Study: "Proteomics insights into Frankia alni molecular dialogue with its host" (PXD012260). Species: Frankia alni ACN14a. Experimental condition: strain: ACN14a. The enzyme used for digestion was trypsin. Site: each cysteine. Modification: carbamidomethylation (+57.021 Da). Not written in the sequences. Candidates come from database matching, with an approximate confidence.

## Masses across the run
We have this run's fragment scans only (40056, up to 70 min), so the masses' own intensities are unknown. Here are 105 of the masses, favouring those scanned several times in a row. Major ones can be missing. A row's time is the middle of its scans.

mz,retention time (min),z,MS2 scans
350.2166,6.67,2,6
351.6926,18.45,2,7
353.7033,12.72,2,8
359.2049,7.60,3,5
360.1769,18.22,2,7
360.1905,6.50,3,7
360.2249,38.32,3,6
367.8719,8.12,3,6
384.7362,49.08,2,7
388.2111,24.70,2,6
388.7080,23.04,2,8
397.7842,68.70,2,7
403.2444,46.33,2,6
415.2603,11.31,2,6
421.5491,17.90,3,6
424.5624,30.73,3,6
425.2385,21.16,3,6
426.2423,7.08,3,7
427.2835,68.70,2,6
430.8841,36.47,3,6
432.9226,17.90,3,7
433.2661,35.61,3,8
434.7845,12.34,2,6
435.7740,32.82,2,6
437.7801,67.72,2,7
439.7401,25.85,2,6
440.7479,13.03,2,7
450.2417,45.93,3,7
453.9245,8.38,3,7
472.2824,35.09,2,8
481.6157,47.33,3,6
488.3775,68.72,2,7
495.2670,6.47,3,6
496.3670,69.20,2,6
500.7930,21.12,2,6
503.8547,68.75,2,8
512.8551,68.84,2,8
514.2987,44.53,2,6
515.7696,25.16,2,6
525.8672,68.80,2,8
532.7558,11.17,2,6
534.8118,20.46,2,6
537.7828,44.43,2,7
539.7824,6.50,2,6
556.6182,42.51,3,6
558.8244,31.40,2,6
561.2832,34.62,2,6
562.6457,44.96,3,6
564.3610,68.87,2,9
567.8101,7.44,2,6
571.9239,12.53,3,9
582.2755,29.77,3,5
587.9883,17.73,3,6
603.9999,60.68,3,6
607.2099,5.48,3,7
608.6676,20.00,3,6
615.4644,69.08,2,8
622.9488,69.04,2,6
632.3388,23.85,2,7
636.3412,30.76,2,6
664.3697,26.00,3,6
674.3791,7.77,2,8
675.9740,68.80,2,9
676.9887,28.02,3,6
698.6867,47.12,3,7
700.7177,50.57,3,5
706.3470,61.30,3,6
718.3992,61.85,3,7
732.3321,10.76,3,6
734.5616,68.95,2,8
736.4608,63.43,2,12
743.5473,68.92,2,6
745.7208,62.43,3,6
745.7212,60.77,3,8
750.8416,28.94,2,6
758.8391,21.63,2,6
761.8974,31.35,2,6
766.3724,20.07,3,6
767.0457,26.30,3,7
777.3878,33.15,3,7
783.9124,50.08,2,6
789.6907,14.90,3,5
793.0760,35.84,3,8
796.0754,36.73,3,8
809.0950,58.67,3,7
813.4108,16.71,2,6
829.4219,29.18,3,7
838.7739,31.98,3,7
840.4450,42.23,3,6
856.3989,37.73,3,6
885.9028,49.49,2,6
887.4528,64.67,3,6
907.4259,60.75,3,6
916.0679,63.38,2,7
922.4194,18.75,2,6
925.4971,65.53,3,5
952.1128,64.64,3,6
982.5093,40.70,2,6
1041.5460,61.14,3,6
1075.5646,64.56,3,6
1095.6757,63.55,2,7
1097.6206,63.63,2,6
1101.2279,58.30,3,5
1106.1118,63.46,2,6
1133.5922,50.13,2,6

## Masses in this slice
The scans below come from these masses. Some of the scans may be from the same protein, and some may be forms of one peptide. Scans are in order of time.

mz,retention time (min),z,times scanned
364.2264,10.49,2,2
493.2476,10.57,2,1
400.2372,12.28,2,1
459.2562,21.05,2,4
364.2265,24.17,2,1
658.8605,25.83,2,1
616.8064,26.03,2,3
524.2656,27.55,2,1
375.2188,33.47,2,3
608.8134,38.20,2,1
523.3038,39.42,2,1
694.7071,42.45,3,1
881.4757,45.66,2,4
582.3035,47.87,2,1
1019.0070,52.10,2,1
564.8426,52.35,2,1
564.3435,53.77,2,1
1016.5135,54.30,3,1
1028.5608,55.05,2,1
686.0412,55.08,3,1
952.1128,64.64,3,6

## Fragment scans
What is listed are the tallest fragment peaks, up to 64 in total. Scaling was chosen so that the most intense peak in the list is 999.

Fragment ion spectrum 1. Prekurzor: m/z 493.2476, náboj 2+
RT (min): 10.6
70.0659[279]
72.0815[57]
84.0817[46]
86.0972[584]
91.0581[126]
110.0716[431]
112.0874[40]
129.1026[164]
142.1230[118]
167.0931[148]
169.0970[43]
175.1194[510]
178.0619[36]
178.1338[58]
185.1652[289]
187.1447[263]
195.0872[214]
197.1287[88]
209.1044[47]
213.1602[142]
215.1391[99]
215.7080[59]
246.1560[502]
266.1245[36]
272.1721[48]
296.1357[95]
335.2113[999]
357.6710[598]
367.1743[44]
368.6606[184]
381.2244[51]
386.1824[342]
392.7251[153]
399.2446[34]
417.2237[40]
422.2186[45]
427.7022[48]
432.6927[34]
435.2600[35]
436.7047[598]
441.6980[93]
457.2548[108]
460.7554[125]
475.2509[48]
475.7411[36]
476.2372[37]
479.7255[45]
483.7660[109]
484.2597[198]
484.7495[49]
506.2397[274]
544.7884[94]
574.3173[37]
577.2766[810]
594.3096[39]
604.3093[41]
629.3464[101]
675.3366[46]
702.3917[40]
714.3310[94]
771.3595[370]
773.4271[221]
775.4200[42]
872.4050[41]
What each peak is:
175.1194,y1
246.1560,y2
506.2397,y4
577.2766,y5
714.3310,y6
357.6710,y6^2
771.3595,y7
386.1824,y7^2
872.4050,y8
436.7047,y8^2
215.1391,b2
427.7022,y8-18^2
197.1287,b2-18
187.1447,a2
167.0931,int(GH-28)
195.0872,int(GH)
209.1044,int(HA)
266.1245,int(GHA)
296.1357,int(TGH)
367.1743,int(TGHA)
86.0972,immonium L/I
110.0716,immonium H
112.0874,immonium R-17
ID: LTGHAMEAR, 0.99

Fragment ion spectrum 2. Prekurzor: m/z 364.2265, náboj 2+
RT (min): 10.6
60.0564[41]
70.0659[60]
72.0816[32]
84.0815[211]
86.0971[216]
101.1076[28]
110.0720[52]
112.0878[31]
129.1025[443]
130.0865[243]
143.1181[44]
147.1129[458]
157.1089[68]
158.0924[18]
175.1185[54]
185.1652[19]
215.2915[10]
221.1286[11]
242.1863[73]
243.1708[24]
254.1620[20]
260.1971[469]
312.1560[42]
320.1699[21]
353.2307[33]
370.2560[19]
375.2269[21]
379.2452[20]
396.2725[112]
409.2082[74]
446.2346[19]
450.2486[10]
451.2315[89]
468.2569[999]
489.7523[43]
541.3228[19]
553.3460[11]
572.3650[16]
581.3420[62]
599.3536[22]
What each peak is:
375.2269,y4
254.1620,b2
353.2307,b3
70.0659,immonium P
72.0816,immonium V
112.0878,immonium R-17
ID: RPVSVAV, 0.75; alternatively GVPVTVR, 0.05

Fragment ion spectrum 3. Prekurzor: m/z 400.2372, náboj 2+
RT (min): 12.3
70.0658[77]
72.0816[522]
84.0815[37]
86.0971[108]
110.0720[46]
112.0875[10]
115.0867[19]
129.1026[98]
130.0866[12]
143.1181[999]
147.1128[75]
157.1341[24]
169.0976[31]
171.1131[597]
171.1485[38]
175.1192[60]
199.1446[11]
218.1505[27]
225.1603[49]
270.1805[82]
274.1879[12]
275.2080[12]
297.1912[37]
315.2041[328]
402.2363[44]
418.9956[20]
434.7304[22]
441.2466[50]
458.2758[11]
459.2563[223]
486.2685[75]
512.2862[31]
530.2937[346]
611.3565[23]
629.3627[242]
What each peak is:
147.1128,y1
218.1505,y2
315.2041,y3
402.2363,y4
459.2563,y5
530.2937,y6
629.3627,y7
171.1131,b2
270.1805,b3
129.1026,y1-18
130.0866,y1-17
297.1912,y3-18
441.2466,y5-18
512.2862,y6-18
611.3565,y7-18
143.1181,a2
169.0976,int(PA)
171.1485,int(VV-28)
199.1446,int(VV)
70.0658,immonium P
72.0816,immonium V
84.0815,immonium K-17
ID: AVVAGSPAK, 0.99

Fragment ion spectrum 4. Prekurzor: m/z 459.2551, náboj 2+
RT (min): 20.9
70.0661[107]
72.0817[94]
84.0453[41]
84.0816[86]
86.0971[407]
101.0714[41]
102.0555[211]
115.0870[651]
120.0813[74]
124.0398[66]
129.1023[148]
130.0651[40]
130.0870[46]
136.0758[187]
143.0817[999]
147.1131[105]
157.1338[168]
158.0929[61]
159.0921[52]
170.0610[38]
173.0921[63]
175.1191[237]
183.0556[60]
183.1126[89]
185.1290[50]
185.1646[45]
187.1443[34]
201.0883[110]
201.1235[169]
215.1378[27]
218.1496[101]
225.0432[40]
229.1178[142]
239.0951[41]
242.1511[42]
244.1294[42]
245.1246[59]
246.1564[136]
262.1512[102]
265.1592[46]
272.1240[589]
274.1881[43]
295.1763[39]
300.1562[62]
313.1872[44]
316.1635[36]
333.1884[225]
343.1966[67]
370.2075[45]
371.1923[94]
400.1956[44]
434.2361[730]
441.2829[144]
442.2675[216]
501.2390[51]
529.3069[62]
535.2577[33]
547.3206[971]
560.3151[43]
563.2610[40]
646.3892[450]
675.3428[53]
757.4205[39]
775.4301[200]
What each peak is:
175.1191,y1
262.1512,y2
333.1884,y3
434.2361,y4
547.3206,y5
646.3892,y6
775.4301,y7
143.0817,b2
272.1240,b3
371.1923,b4
158.0929,y1-17
245.1246,y2-17
316.1635,y3-17
529.3069,y5-18
265.1592,y5-18^2
757.4205,y7-18
115.0870,a2
244.1294,a3
343.1966,a4
173.0921,int(TA)
187.1443,int(LT-28)
201.0883,int(AE)
201.1235,int(EV-28)
215.1378,int(LT)
229.1178,int(EV)
300.1562,int(AEV)
72.0817,immonium V
84.0453,immonium E-18
86.0971,immonium L/I
102.0555,immonium E
ID: AAEVLTASR, 0.99

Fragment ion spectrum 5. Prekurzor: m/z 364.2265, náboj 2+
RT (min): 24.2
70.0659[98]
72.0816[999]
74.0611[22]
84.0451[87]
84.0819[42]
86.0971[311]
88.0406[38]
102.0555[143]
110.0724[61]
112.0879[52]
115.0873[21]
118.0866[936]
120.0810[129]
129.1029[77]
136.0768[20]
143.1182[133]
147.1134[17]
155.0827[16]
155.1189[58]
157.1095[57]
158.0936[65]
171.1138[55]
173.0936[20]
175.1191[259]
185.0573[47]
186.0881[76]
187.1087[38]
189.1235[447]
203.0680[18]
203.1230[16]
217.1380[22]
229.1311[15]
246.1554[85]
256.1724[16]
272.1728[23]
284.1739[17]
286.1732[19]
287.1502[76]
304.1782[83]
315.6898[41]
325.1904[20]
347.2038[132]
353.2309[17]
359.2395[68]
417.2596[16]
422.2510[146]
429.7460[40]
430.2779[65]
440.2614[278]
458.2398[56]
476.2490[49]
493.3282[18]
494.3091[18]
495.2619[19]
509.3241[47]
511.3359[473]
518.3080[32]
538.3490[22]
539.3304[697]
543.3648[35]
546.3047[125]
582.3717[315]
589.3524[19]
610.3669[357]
What each peak is:
118.0866,y1
189.1235,y2
353.2309,b3
440.2614,b4
539.3304,b5
610.3669,b6
171.1138,y2-18
422.2510,b4-18
511.3359,a5
582.3717,a6
187.1087,int(VS)
70.0659,immonium P
72.0816,immonium V
112.0879,immonium R-17
ID: RPVSVAV, 0.95

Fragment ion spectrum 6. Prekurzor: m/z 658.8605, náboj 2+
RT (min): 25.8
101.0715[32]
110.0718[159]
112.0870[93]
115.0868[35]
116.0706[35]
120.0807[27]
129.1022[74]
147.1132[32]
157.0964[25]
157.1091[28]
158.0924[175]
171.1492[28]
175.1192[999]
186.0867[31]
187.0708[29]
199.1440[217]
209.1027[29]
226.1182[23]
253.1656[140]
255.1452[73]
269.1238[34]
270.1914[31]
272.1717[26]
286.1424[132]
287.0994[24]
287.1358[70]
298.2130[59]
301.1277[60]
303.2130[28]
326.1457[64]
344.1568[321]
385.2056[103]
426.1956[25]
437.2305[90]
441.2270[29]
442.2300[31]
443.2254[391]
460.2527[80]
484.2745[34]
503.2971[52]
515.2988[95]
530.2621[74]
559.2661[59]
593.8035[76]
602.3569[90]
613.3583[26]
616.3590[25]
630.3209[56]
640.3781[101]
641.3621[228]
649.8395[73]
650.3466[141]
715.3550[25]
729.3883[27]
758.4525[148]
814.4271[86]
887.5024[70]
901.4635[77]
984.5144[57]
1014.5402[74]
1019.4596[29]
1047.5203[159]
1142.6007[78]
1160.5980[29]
What each peak is:
175.1192,y1
503.2971,y4
602.3569,y5
758.4525,y7
887.5024,y8
1047.5203,y9
270.1914,b2
559.2661,b4
715.3550,b6
814.4271,b7
901.4635,b8
1014.5402,b9
1142.6007,b10
157.1091,y1-18
158.0924,y1-17
593.8035,y10-17^2
253.1656,b2-17
442.2300,b8-18^2
650.3466,precursor-17^2
129.1022,int(GV-28)
157.0964,int(GV)
171.1492,int(VV-28)
187.0708,int(EG)
199.1440,int(VV)
286.1424,int(EGV)
385.2056,int(EGVV)
101.0715,immonium Q
112.0870,immonium R-17
ID: LRCEGVVSLQR, 0.99

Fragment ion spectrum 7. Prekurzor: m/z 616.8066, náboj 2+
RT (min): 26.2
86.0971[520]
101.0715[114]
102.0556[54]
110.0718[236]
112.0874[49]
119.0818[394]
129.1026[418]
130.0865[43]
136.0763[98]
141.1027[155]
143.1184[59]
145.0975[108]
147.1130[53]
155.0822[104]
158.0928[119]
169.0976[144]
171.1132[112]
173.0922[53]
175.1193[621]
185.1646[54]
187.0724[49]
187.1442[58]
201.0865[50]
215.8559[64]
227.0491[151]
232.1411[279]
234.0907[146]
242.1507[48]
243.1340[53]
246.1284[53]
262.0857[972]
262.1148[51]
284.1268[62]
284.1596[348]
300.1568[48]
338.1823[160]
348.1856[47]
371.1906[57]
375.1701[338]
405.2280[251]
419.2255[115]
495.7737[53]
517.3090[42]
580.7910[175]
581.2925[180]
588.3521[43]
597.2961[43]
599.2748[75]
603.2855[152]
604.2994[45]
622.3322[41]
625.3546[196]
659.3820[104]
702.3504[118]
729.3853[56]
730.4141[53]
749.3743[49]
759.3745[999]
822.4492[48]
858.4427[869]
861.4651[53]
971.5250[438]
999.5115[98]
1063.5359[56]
What each peak is:
175.1193,y1
517.3090,y5
588.3521,y6
659.3820,y7
730.4141,y8
1063.5359,y11
580.7910,y12^2
169.0976,b2
158.0928,y1-17
141.1027,a2
86.0971,immonium L/I
102.0556,immonium E
112.0874,immonium R-17
581.2925,y12^2 13C
ID: APGEM[+15.9949]AAALASAR as its M+1 isotope, 0.90

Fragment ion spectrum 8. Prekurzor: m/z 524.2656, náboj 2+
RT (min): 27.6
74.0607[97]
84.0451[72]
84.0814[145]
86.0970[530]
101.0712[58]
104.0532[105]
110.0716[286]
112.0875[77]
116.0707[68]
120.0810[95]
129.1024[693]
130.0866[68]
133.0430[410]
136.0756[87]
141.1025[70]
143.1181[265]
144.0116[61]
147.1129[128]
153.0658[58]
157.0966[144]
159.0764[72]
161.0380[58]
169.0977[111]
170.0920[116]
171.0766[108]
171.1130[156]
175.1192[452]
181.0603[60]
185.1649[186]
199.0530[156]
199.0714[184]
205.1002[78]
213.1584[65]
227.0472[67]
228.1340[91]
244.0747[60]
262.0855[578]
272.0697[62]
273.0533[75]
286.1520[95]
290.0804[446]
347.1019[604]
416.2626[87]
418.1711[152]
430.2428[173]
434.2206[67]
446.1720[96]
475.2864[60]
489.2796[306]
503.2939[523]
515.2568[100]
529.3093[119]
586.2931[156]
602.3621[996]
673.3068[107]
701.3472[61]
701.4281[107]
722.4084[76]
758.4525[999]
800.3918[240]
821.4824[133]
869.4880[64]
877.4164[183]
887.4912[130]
Against scan 6, this peptide measures about 269.19 Da lighter. The peaks in common include that scan's y1, y4, y5, y7 and y8. Shifted by that mass: scan 6's b4 to 290.0804 (b2 here), b6 to 446.1720 (b4 here).
What each peak is:
175.1192,y1
416.2626,y3
503.2939,y4
602.3621,y5
701.4281,y6
758.4525,y7
887.4912,y8
290.0804,b2
347.1019,b3
446.1720,b4
286.1520,y2-17
869.4880,y8-18
272.0697,b2-18
133.0430,a1
262.0855,a2
515.2568,precursor-18^2
129.1024,int(GV-28)
157.0966,int(GV)
84.0451,immonium E-18
86.0970,immonium L/I
101.0712,immonium Q
112.0875,immonium R-17
ID: CEGVVSLQR, 0.99

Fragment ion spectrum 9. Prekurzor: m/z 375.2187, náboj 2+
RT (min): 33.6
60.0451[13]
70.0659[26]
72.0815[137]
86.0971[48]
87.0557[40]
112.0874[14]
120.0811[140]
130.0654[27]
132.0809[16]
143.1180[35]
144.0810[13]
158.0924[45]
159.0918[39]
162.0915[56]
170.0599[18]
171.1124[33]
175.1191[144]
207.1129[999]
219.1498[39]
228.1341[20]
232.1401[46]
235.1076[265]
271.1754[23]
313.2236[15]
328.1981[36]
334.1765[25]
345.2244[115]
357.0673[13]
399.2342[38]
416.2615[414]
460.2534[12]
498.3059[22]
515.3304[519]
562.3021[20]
What each peak is:
175.1191,y1
345.2244,y3
416.2615,y4
515.3304,y5
235.1076,b2
334.1765,b3
158.0924,y1-17
271.1754,y2-17
328.1981,y3-17
399.2342,y4-17
498.3059,y5-17
60.0451,a1
207.1129,a2
143.1180,int(VA-28)
171.1124,int(VA)
228.1341,int(VAG)
72.0815,immonium V
86.0971,immonium L/I
112.0874,immonium R-17
120.0811,immonium F
ID: SFVAGLR, 0.90; alternatively YAVALGR, 0.05

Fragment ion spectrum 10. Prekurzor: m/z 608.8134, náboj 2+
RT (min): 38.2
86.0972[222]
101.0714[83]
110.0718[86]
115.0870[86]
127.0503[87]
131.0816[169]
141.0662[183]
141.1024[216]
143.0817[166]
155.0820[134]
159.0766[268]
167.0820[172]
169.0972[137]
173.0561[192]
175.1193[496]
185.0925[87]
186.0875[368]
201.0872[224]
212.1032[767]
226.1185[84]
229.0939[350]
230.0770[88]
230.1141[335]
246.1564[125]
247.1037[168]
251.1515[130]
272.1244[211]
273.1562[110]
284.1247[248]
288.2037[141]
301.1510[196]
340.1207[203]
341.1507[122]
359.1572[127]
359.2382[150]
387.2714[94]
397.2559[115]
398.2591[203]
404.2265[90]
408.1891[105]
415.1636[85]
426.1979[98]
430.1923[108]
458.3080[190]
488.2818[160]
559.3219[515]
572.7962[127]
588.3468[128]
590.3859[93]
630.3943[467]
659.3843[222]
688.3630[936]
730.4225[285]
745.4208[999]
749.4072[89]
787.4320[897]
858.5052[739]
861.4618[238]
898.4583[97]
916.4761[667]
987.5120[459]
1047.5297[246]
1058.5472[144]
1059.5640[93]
What each peak is:
175.1193,y1
246.1564,y2
404.2265,y4
588.3468,y6
659.3843,y7
730.4225,y8
861.4618,y9
1047.5297,y11
572.7962,y12^2
169.0972,b2
226.1185,b3
141.1024,a2
86.0972,immonium L/I
ID: APGEMAAALASAR as its M+1 isotope, 0.99

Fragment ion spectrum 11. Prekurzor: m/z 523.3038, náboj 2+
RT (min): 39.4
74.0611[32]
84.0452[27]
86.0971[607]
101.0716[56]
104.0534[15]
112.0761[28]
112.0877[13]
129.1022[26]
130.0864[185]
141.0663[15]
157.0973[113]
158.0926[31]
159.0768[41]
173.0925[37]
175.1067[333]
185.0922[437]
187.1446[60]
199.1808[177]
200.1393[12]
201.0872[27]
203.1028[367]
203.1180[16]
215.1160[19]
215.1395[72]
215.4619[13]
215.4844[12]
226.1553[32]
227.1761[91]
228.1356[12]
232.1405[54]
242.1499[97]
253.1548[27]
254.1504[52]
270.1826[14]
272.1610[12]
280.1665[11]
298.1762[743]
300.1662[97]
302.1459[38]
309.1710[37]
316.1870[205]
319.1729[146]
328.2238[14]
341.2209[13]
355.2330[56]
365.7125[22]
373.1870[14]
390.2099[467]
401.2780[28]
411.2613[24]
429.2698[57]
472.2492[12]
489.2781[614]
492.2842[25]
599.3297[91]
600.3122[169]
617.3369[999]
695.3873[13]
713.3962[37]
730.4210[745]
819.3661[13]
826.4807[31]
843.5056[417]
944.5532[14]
What each peak is:
232.1405,y2
319.1729,y3
390.2099,y4
489.2781,y5
617.3369,y6
309.1710,y6^2
730.4210,y7
365.7125,y7^2
843.5056,y8
944.5532,y9
203.1028,b2
316.1870,b3
429.2698,b4
158.0926,y1-17
215.1160,y2-17
302.1459,y3-17
373.1870,y4-17
472.2492,y5-17
599.3297,y6-18
600.3122,y6-17
300.1662,y6-18^2
713.3962,y7-17
826.4807,y8-17
185.0922,b2-18
298.1762,b3-18
411.2613,b4-18
74.0611,a1
175.1067,a2
401.2780,a4
141.0663,int(AS-18)
159.0768,int(AS)
187.1446,int(TL-28)
199.1808,int(LL-28)
200.1393,int(QV-28)
215.1395,int(TL)
227.1761,int(LL)
228.1356,int(QV)
242.1499,int(LQ)
328.2238,int(TLL)
341.2209,int(LQV)
355.2330,int(LLQ)
84.0452,immonium Q-17
86.0971,immonium L/I
101.0716,immonium Q
112.0877,immonium R-17
ID: TTLLQVASGR, 0.99

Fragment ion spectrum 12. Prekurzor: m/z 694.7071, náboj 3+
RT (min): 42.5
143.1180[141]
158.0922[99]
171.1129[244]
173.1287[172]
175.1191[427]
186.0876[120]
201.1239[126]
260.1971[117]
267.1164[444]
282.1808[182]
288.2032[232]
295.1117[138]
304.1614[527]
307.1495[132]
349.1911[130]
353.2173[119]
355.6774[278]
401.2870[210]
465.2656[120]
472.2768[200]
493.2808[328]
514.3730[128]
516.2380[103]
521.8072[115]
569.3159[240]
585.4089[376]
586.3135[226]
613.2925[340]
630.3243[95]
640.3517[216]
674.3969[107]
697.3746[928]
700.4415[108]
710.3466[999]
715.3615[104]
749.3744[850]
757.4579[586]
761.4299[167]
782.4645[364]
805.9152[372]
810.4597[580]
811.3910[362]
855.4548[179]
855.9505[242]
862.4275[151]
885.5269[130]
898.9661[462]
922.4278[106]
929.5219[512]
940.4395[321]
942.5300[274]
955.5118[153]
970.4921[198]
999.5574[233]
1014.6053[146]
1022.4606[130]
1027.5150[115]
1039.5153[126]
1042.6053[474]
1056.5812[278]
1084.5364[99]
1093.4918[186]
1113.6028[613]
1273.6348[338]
What each peak is:
175.1191,y1
304.1614,y2
516.2380,y4
613.2925,y5
307.1495,y5^2
710.3466,y6
355.6774,y6^2
811.3910,y7
940.4395,y8
1039.5153,y9
674.3969,b6
761.4299,b7
929.5219,b9
465.2656,b9^2
1042.6053,b10
521.8072,b10^2
158.0922,y1-17
922.4278,y8-18
1014.6053,a10
282.1808,int(PAL)
ID: YRVGVVSPALVETPPPDER as its M+1 isotope, 0.99

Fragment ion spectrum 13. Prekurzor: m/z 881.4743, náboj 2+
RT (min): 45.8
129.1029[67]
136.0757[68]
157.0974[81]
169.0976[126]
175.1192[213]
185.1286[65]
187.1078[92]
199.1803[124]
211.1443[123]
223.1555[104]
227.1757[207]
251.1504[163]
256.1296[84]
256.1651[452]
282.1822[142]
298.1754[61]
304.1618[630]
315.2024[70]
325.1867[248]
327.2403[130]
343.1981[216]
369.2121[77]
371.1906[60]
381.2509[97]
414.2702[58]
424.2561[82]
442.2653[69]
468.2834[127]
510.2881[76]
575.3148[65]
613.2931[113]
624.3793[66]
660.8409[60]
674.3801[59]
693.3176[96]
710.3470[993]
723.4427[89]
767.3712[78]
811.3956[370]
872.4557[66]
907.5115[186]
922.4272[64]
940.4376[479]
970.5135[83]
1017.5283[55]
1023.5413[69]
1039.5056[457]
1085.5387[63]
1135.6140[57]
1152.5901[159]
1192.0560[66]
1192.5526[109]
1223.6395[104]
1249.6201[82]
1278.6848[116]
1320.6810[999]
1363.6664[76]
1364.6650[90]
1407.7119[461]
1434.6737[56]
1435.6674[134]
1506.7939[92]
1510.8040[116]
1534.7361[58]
What each peak is:
175.1192,y1
304.1618,y2
613.2931,y5
710.3470,y6
811.3956,y7
940.4376,y8
1039.5056,y9
1152.5901,y10
1320.6810,y12
660.8409,y12^2
1407.7119,y13
1506.7939,y14
157.0974,b2
256.1651,b3
442.2653,b5
723.4427,b8
693.3176,y6-17
922.4272,y8-18
424.2561,b5-18
129.1029,a2
414.2702,a5
169.0976,int(PA)
185.1286,int(AL)
187.1078,int(VS)
256.1296,int(SPA)
282.1822,int(PAL)
343.1981,int(GVVS)
369.2121,int(SPAL)
381.2509,int(PALV)
ID: VGVVSPALVETPPPDER, 0.99

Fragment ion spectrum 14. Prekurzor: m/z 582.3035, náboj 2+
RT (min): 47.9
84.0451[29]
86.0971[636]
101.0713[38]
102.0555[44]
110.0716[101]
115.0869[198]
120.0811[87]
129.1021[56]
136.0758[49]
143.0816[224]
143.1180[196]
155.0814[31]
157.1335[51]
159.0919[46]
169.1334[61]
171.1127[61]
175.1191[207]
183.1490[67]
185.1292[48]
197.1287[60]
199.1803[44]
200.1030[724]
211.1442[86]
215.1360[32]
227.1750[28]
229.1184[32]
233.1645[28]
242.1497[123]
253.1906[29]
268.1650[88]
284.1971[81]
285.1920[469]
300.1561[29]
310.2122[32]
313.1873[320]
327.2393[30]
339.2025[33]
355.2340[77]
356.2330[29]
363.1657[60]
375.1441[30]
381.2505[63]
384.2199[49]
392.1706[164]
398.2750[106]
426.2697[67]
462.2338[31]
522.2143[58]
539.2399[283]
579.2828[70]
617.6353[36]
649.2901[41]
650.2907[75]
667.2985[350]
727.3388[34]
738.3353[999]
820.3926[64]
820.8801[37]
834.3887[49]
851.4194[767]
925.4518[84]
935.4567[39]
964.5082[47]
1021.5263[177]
What each peak is:
175.1191,y1
392.1706,y3
539.2399,y4
667.2985,y5
738.3353,y6
851.4194,y7
964.5082,y8
1021.5263,y9
143.0816,b2
200.1030,b3
313.1873,b4
426.2697,b5
375.1441,y3-17
522.2143,y4-17
834.3887,y7-17
115.0869,a2
285.1920,a4
398.2750,a5
143.1180,int(GL-28)
157.1335,int(LA-28)
171.1127,int(GL)
185.1292,int(LA)
199.1803,int(LL-28)
227.1750,int(LL)
242.1497,int(AGL)
284.1971,int(GLL)
355.2340,int(AGLL)
84.0451,immonium Q-17
86.0971,immonium L/I
101.0713,immonium Q
120.0811,immonium F
ID: AAGLLAQFGCR, 0.99

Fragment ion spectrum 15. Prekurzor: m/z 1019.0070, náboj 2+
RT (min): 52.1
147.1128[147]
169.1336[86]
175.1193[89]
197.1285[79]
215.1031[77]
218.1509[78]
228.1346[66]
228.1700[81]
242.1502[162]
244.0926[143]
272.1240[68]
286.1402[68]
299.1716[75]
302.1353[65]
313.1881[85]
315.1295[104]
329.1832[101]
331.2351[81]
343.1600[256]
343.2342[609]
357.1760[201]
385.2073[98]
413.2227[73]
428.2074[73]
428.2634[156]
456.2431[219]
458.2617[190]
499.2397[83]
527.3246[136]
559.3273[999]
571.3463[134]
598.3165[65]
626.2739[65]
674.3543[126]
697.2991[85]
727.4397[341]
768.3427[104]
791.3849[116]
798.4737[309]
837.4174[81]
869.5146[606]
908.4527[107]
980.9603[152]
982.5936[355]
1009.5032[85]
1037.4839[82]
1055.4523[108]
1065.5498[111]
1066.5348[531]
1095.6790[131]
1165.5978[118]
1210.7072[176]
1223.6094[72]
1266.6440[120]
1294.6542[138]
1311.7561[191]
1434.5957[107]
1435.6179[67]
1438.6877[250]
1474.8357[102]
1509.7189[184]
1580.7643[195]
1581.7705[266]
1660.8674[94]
What each peak is:
147.1128,y1
218.1509,y2
331.2351,y3
559.3273,y5
674.3543,y6
837.4174,y7
908.4527,y8
1009.5032,y9
1066.5348,y10
1165.5978,y11
1266.6440,y12
1438.6877,y14
1509.7189,y15
1580.7643,y16
215.1031,b2
286.1402,b3
343.1600,b4
456.2431,b5
598.3165,b7
242.1502,int(AGI)
244.0926,int(DAG)
313.1881,int(AGIA)
315.1295,int(AAGD)
329.1832,int(VGTA)
357.1760,int(DAGI)
413.2227,int(PMLA)
1581.7705,y16 13C
ID: VDAGIAAGDTVGTAYDPMLAK as its M+1 isotope, 0.99

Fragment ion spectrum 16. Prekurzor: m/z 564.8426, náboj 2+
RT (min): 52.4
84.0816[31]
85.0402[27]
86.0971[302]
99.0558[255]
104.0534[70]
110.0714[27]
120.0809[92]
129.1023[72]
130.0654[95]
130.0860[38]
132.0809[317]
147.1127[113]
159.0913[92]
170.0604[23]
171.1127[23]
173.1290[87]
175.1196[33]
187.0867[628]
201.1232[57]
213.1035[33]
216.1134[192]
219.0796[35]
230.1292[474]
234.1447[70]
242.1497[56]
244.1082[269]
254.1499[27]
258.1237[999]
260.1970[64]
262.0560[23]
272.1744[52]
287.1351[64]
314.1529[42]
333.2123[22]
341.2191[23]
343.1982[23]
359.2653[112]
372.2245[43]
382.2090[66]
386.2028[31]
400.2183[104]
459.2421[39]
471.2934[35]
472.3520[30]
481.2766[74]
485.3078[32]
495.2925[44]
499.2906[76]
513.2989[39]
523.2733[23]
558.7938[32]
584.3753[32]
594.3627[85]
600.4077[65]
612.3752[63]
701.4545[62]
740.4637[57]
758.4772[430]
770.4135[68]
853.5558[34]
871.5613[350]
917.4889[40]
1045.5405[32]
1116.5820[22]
What each peak is:
147.1127,y1
260.1970,y2
359.2653,y3
472.3520,y4
600.4077,y6
701.4545,y7
758.4772,y8
871.5613,y9
258.1237,b2
770.4135,b8
129.1023,y1-18
130.0860,y1-17
740.4637,y8-18
853.5558,y9-18
230.1292,a2
171.1127,int(IG)
242.1497,int(GAI)
287.1351,int(GTGA)
341.2191,int(GAIV)
343.1982,int(TGAI)
84.0816,immonium K-17
86.0971,immonium L/I
159.0913,immonium W
ID: AWIGTGAIVLK, 0.99

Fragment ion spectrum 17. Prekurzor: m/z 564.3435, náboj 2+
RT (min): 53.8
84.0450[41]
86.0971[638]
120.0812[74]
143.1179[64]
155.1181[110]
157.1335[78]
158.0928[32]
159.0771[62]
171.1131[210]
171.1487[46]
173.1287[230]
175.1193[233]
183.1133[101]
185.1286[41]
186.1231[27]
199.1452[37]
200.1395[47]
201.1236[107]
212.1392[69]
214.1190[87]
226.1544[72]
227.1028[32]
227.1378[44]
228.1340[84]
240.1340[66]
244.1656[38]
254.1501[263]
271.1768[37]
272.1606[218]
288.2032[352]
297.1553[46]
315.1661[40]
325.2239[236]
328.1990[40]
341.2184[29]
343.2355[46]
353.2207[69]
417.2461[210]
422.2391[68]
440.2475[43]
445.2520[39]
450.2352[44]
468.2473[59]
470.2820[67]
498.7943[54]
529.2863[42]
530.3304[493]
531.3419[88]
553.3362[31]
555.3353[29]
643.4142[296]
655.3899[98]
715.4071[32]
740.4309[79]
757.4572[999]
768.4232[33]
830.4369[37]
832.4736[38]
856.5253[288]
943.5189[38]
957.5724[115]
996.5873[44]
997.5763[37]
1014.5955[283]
What each peak is:
175.1193,y1
288.2032,y2
417.2461,y3
530.3304,y4
643.4142,y5
757.4572,y6
856.5253,y7
957.5724,y8
1014.5955,y9
171.1131,b2
272.1606,b3
158.0928,y1-17
271.1768,y2-17
740.4309,y6-17
470.2820,y8-18^2
996.5873,y9-18
997.5763,y9-17
498.7943,y9-18^2
254.1501,b3-18
353.2207,b4-18
468.2473,b5-17
143.1179,a2
244.1656,a3
555.3353,precursor-18^2
159.0771,int(GT)
173.1287,int(TV-28)
183.1133,int(TV-18)
186.1231,int(VN-28)
200.1395,int(NL-28)
201.1236,int(TV)
214.1190,int(VN)
228.1340,int(NL)
297.1553,int(TVN-18)
315.1661,int(TVN)
341.2184,int(NLL)
84.0450,immonium E-18
86.0971,immonium L/I
ID: LGTVNLLELR, 0.99

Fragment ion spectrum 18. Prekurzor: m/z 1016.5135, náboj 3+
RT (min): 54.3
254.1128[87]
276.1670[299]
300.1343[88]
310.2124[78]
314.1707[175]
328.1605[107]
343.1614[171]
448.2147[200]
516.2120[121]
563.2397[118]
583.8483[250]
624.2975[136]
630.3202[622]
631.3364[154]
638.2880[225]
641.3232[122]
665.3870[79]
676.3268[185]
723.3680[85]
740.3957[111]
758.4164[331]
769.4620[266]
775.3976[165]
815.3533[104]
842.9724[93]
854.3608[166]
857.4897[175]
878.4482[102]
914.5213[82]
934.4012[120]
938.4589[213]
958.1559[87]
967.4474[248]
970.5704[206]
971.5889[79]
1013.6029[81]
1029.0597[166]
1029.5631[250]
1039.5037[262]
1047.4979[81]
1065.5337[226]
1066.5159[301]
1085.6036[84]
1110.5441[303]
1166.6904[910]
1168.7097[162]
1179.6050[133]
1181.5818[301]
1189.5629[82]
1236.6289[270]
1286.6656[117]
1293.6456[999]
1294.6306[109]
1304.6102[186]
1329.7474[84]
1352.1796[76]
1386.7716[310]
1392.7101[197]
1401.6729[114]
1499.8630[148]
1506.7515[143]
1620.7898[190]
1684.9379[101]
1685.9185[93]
What each peak is:
630.3202,y8
758.4164,y9
857.4897,y10
970.5704,y11
1166.6904,y13
583.8483,y13^2
1329.7474,y14
665.3870,y14^2
1386.7716,y15
1499.8630,y16
1684.9379,y18
842.9724,y18^2
1029.0597,y22^2
1085.6036,y23^2
1286.6656,y27^2
1352.1796,y28^2
343.1614,b4
740.3957,y9-18
254.1128,b3-18
310.2124,int(PVL)
328.1605,int(AAGQ)
516.2120,int(PAMTD)
1029.5631,y22^2 13C
ID: SSPAMTDDAITEAAGQLGYPVLVKPSAGGGGK as its M+2 isotope, 0.90

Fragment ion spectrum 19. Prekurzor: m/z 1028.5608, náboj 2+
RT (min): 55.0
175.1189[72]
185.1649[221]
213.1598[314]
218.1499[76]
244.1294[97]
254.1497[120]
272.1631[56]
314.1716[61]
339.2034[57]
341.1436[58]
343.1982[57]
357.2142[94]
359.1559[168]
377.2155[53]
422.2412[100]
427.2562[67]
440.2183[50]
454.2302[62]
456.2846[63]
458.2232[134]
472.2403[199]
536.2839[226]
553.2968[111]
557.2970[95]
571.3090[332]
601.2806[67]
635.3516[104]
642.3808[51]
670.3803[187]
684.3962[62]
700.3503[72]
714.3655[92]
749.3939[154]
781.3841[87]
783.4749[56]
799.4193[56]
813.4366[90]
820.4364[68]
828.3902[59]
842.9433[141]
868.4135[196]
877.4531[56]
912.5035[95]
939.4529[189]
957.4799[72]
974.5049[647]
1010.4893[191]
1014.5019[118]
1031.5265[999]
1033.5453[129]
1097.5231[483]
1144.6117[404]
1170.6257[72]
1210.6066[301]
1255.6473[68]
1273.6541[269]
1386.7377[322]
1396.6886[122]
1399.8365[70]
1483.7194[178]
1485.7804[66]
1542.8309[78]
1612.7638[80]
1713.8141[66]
What each peak is:
218.1499,y2
422.2412,y4
536.2839,y5
635.3516,y6
749.3939,y7
820.4364,y8
877.4531,y9
974.5049,y10
1031.5265,y11
1144.6117,y12
1273.6541,y13
1386.7377,y14
1542.8309,y16
213.1598,b2
427.2562,b4
571.3090,b6
670.3803,b7
912.5035,b9
957.4799,y10-17
1014.5019,y11-17
1255.6473,y13-18
553.2968,b6-18
185.1649,a2
642.3808,a7
244.1294,int(SGV)
314.1716,int(VVD)
357.2142,int(SGVL)
359.1559,int(VDSG)
ID: IVVDSGVLELGPGANVNGFAK, 0.99
Looks chimeric with: ASLATESWLSAASFQETTR, 2+, precursor 1028.50. Ions: y1 175.1189, b3 272.1631, b4 343.1982, y3 377.2155, y6 781.3841, y7 868.4135, y8 939.4529, y9 1010.4893, y10 1097.5231, y11 1210.6066, y12 1396.6886, y13 1483.7194, y14 1612.7638, y15 1713.8141

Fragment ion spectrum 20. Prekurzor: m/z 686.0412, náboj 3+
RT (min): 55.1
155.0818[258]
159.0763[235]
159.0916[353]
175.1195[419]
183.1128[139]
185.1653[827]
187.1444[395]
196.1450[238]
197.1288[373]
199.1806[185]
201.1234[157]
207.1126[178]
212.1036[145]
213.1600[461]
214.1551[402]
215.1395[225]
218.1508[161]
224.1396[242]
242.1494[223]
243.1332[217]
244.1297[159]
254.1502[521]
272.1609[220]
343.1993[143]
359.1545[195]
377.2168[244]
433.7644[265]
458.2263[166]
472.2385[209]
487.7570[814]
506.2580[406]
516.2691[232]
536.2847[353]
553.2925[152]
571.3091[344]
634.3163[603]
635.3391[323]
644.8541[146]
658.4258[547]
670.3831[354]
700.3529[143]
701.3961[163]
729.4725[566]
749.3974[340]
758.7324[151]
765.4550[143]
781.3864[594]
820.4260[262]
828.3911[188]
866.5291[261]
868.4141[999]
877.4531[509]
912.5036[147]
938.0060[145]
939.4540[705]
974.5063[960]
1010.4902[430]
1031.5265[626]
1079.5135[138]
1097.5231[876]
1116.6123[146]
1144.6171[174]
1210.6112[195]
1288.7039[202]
Same neutral mass as scan 19, at another charge and at about the same time. The peaks in common include that scan's y2, y5, y7, y8, y9, y10, y11 and y12.
What each peak is:
218.1508,y2
183.1128,y3^2
536.2847,y5
749.3974,y7
820.4260,y8
877.4531,y9
974.5063,y10
487.7570,y10^2
1031.5265,y11
516.2691,y11^2
1144.6171,y12
213.1600,b2
571.3091,b6
670.3831,b7
912.5036,b9
201.1234,y2-17
553.2925,b6-18
765.4550,b8-18
185.1653,a2
212.1036,int(GPG)
244.1297,int(SGV)
359.1545,int(VDSG)
ID: IVVDSGVLELGPGANVNGFAK, 0.99
Looks chimeric with: ASLATESWLSAASFQETTR, 3+, precursor 686.00. Ions: b2 159.0763, y1 175.1195, b3 272.1609, b4 343.1993, y3 377.2168, y4 506.2580, y5 634.3163, y6 781.3864, y7 868.4141, y8 939.4540, y9 1010.4902, y10 1097.5231, y11 1210.6112

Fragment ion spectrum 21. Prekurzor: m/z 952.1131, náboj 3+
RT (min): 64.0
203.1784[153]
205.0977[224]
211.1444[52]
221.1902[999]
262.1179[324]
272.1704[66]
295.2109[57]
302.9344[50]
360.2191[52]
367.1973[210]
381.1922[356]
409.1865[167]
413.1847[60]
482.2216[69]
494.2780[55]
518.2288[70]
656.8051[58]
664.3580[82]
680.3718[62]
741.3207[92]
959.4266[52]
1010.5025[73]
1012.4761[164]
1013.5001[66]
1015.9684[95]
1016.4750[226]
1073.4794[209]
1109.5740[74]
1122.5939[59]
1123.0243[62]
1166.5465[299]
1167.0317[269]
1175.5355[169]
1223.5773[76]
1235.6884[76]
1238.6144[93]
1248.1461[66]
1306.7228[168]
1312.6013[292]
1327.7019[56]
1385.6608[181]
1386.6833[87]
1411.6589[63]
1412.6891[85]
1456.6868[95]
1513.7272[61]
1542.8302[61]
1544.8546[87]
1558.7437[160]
What each peak is: no ion series assigned
ID: no reliable match

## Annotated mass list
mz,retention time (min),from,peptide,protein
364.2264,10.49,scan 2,RPVSVAV (uncertain),"ABC transporter ATP-binding protein (Q0RDZ2), if the peptide is right"
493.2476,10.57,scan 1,LTGHAMEAR,accC
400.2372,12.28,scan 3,AVVAGSPAK,Acetyltransferase (Q0RRB2)
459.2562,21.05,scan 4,AAEVLTASR,ABC transporter ATP-binding protein (Q0RDZ2)
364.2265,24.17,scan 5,RPVSVAV,ABC transporter ATP-binding protein (Q0RDZ2)
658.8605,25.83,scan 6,LRCEGVVSLQR,Acetyltransferase (Q0RRB2)
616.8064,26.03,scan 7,APGEM[+15.9949]AAALASAR as its M+1 isotope,accC
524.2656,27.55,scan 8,CEGVVSLQR,Acetyltransferase (Q0RRB2)
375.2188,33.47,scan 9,SFVAGLR,Acetyltransferase (Q0RRB2)
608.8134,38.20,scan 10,APGEMAAALASAR as its M+1 isotope,accC
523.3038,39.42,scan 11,TTLLQVASGR,ABC transporter ATP-binding protein (Q0RDZ2)
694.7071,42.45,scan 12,YRVGVVSPALVETPPPDER as its M+1 isotope,ABC transporter ATP-binding protein (Q0RDZ2)
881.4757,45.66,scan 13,VGVVSPALVETPPPDER,ABC transporter ATP-binding protein (Q0RDZ2)
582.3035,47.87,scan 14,AAGLLAQFGCR,ABC transporter ATP-binding protein (Q0RDZ2)
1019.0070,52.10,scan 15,VDAGIAAGDTVGTAYDPMLAK as its M+1 isotope,accC
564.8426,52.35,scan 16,AWIGTGAIVLK,Acetyltransferase (Q0RRB2)
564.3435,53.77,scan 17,LGTVNLLELR,ABC transporter ATP-binding protein (Q0RDZ2)
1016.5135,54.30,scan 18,SSPAMTDDAITEAAGQLGYPVLVKPSAGGGGK as its M+2 isotope,accC
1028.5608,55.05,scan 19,IVVDSGVLELGPGANVNGFAK,Acetyltransferase (Q0RRB2)
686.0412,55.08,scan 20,IVVDSGVLELGPGANVNGFAK,Acetyltransferase (Q0RRB2)
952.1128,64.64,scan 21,unknown,-

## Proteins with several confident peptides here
- Scans 1, 7, 10, 15 and 18: 4 peptides of Biotin-dependent 3-methylcrotonyl-coenzyme A carboxylase alpha1 subunit (accC, Q0RN96). These scans cover residues 175-206, 213-225, 372-380 and 410-430 of its 912 residues.
- Scans 3, 6, 8, 9, 16, 19 and 20: 6 peptides of Acetyltransferase (FRAAL1247, Q0RRB2). These scans cover residues 14-20, 77-87, 91-111, 159-169 and 193-201 of its 210 residues.
- Scans 4, 5, 11, 12, 13, 14 and 17: 7 peptides of ABC transporter ATP-binding protein (FRAAL5692, Q0RDZ2). These scans cover residues 66-75, 90-118, 146-156, 251-259 and 289-295 of its 295 residues. Scan 2 may belong here too.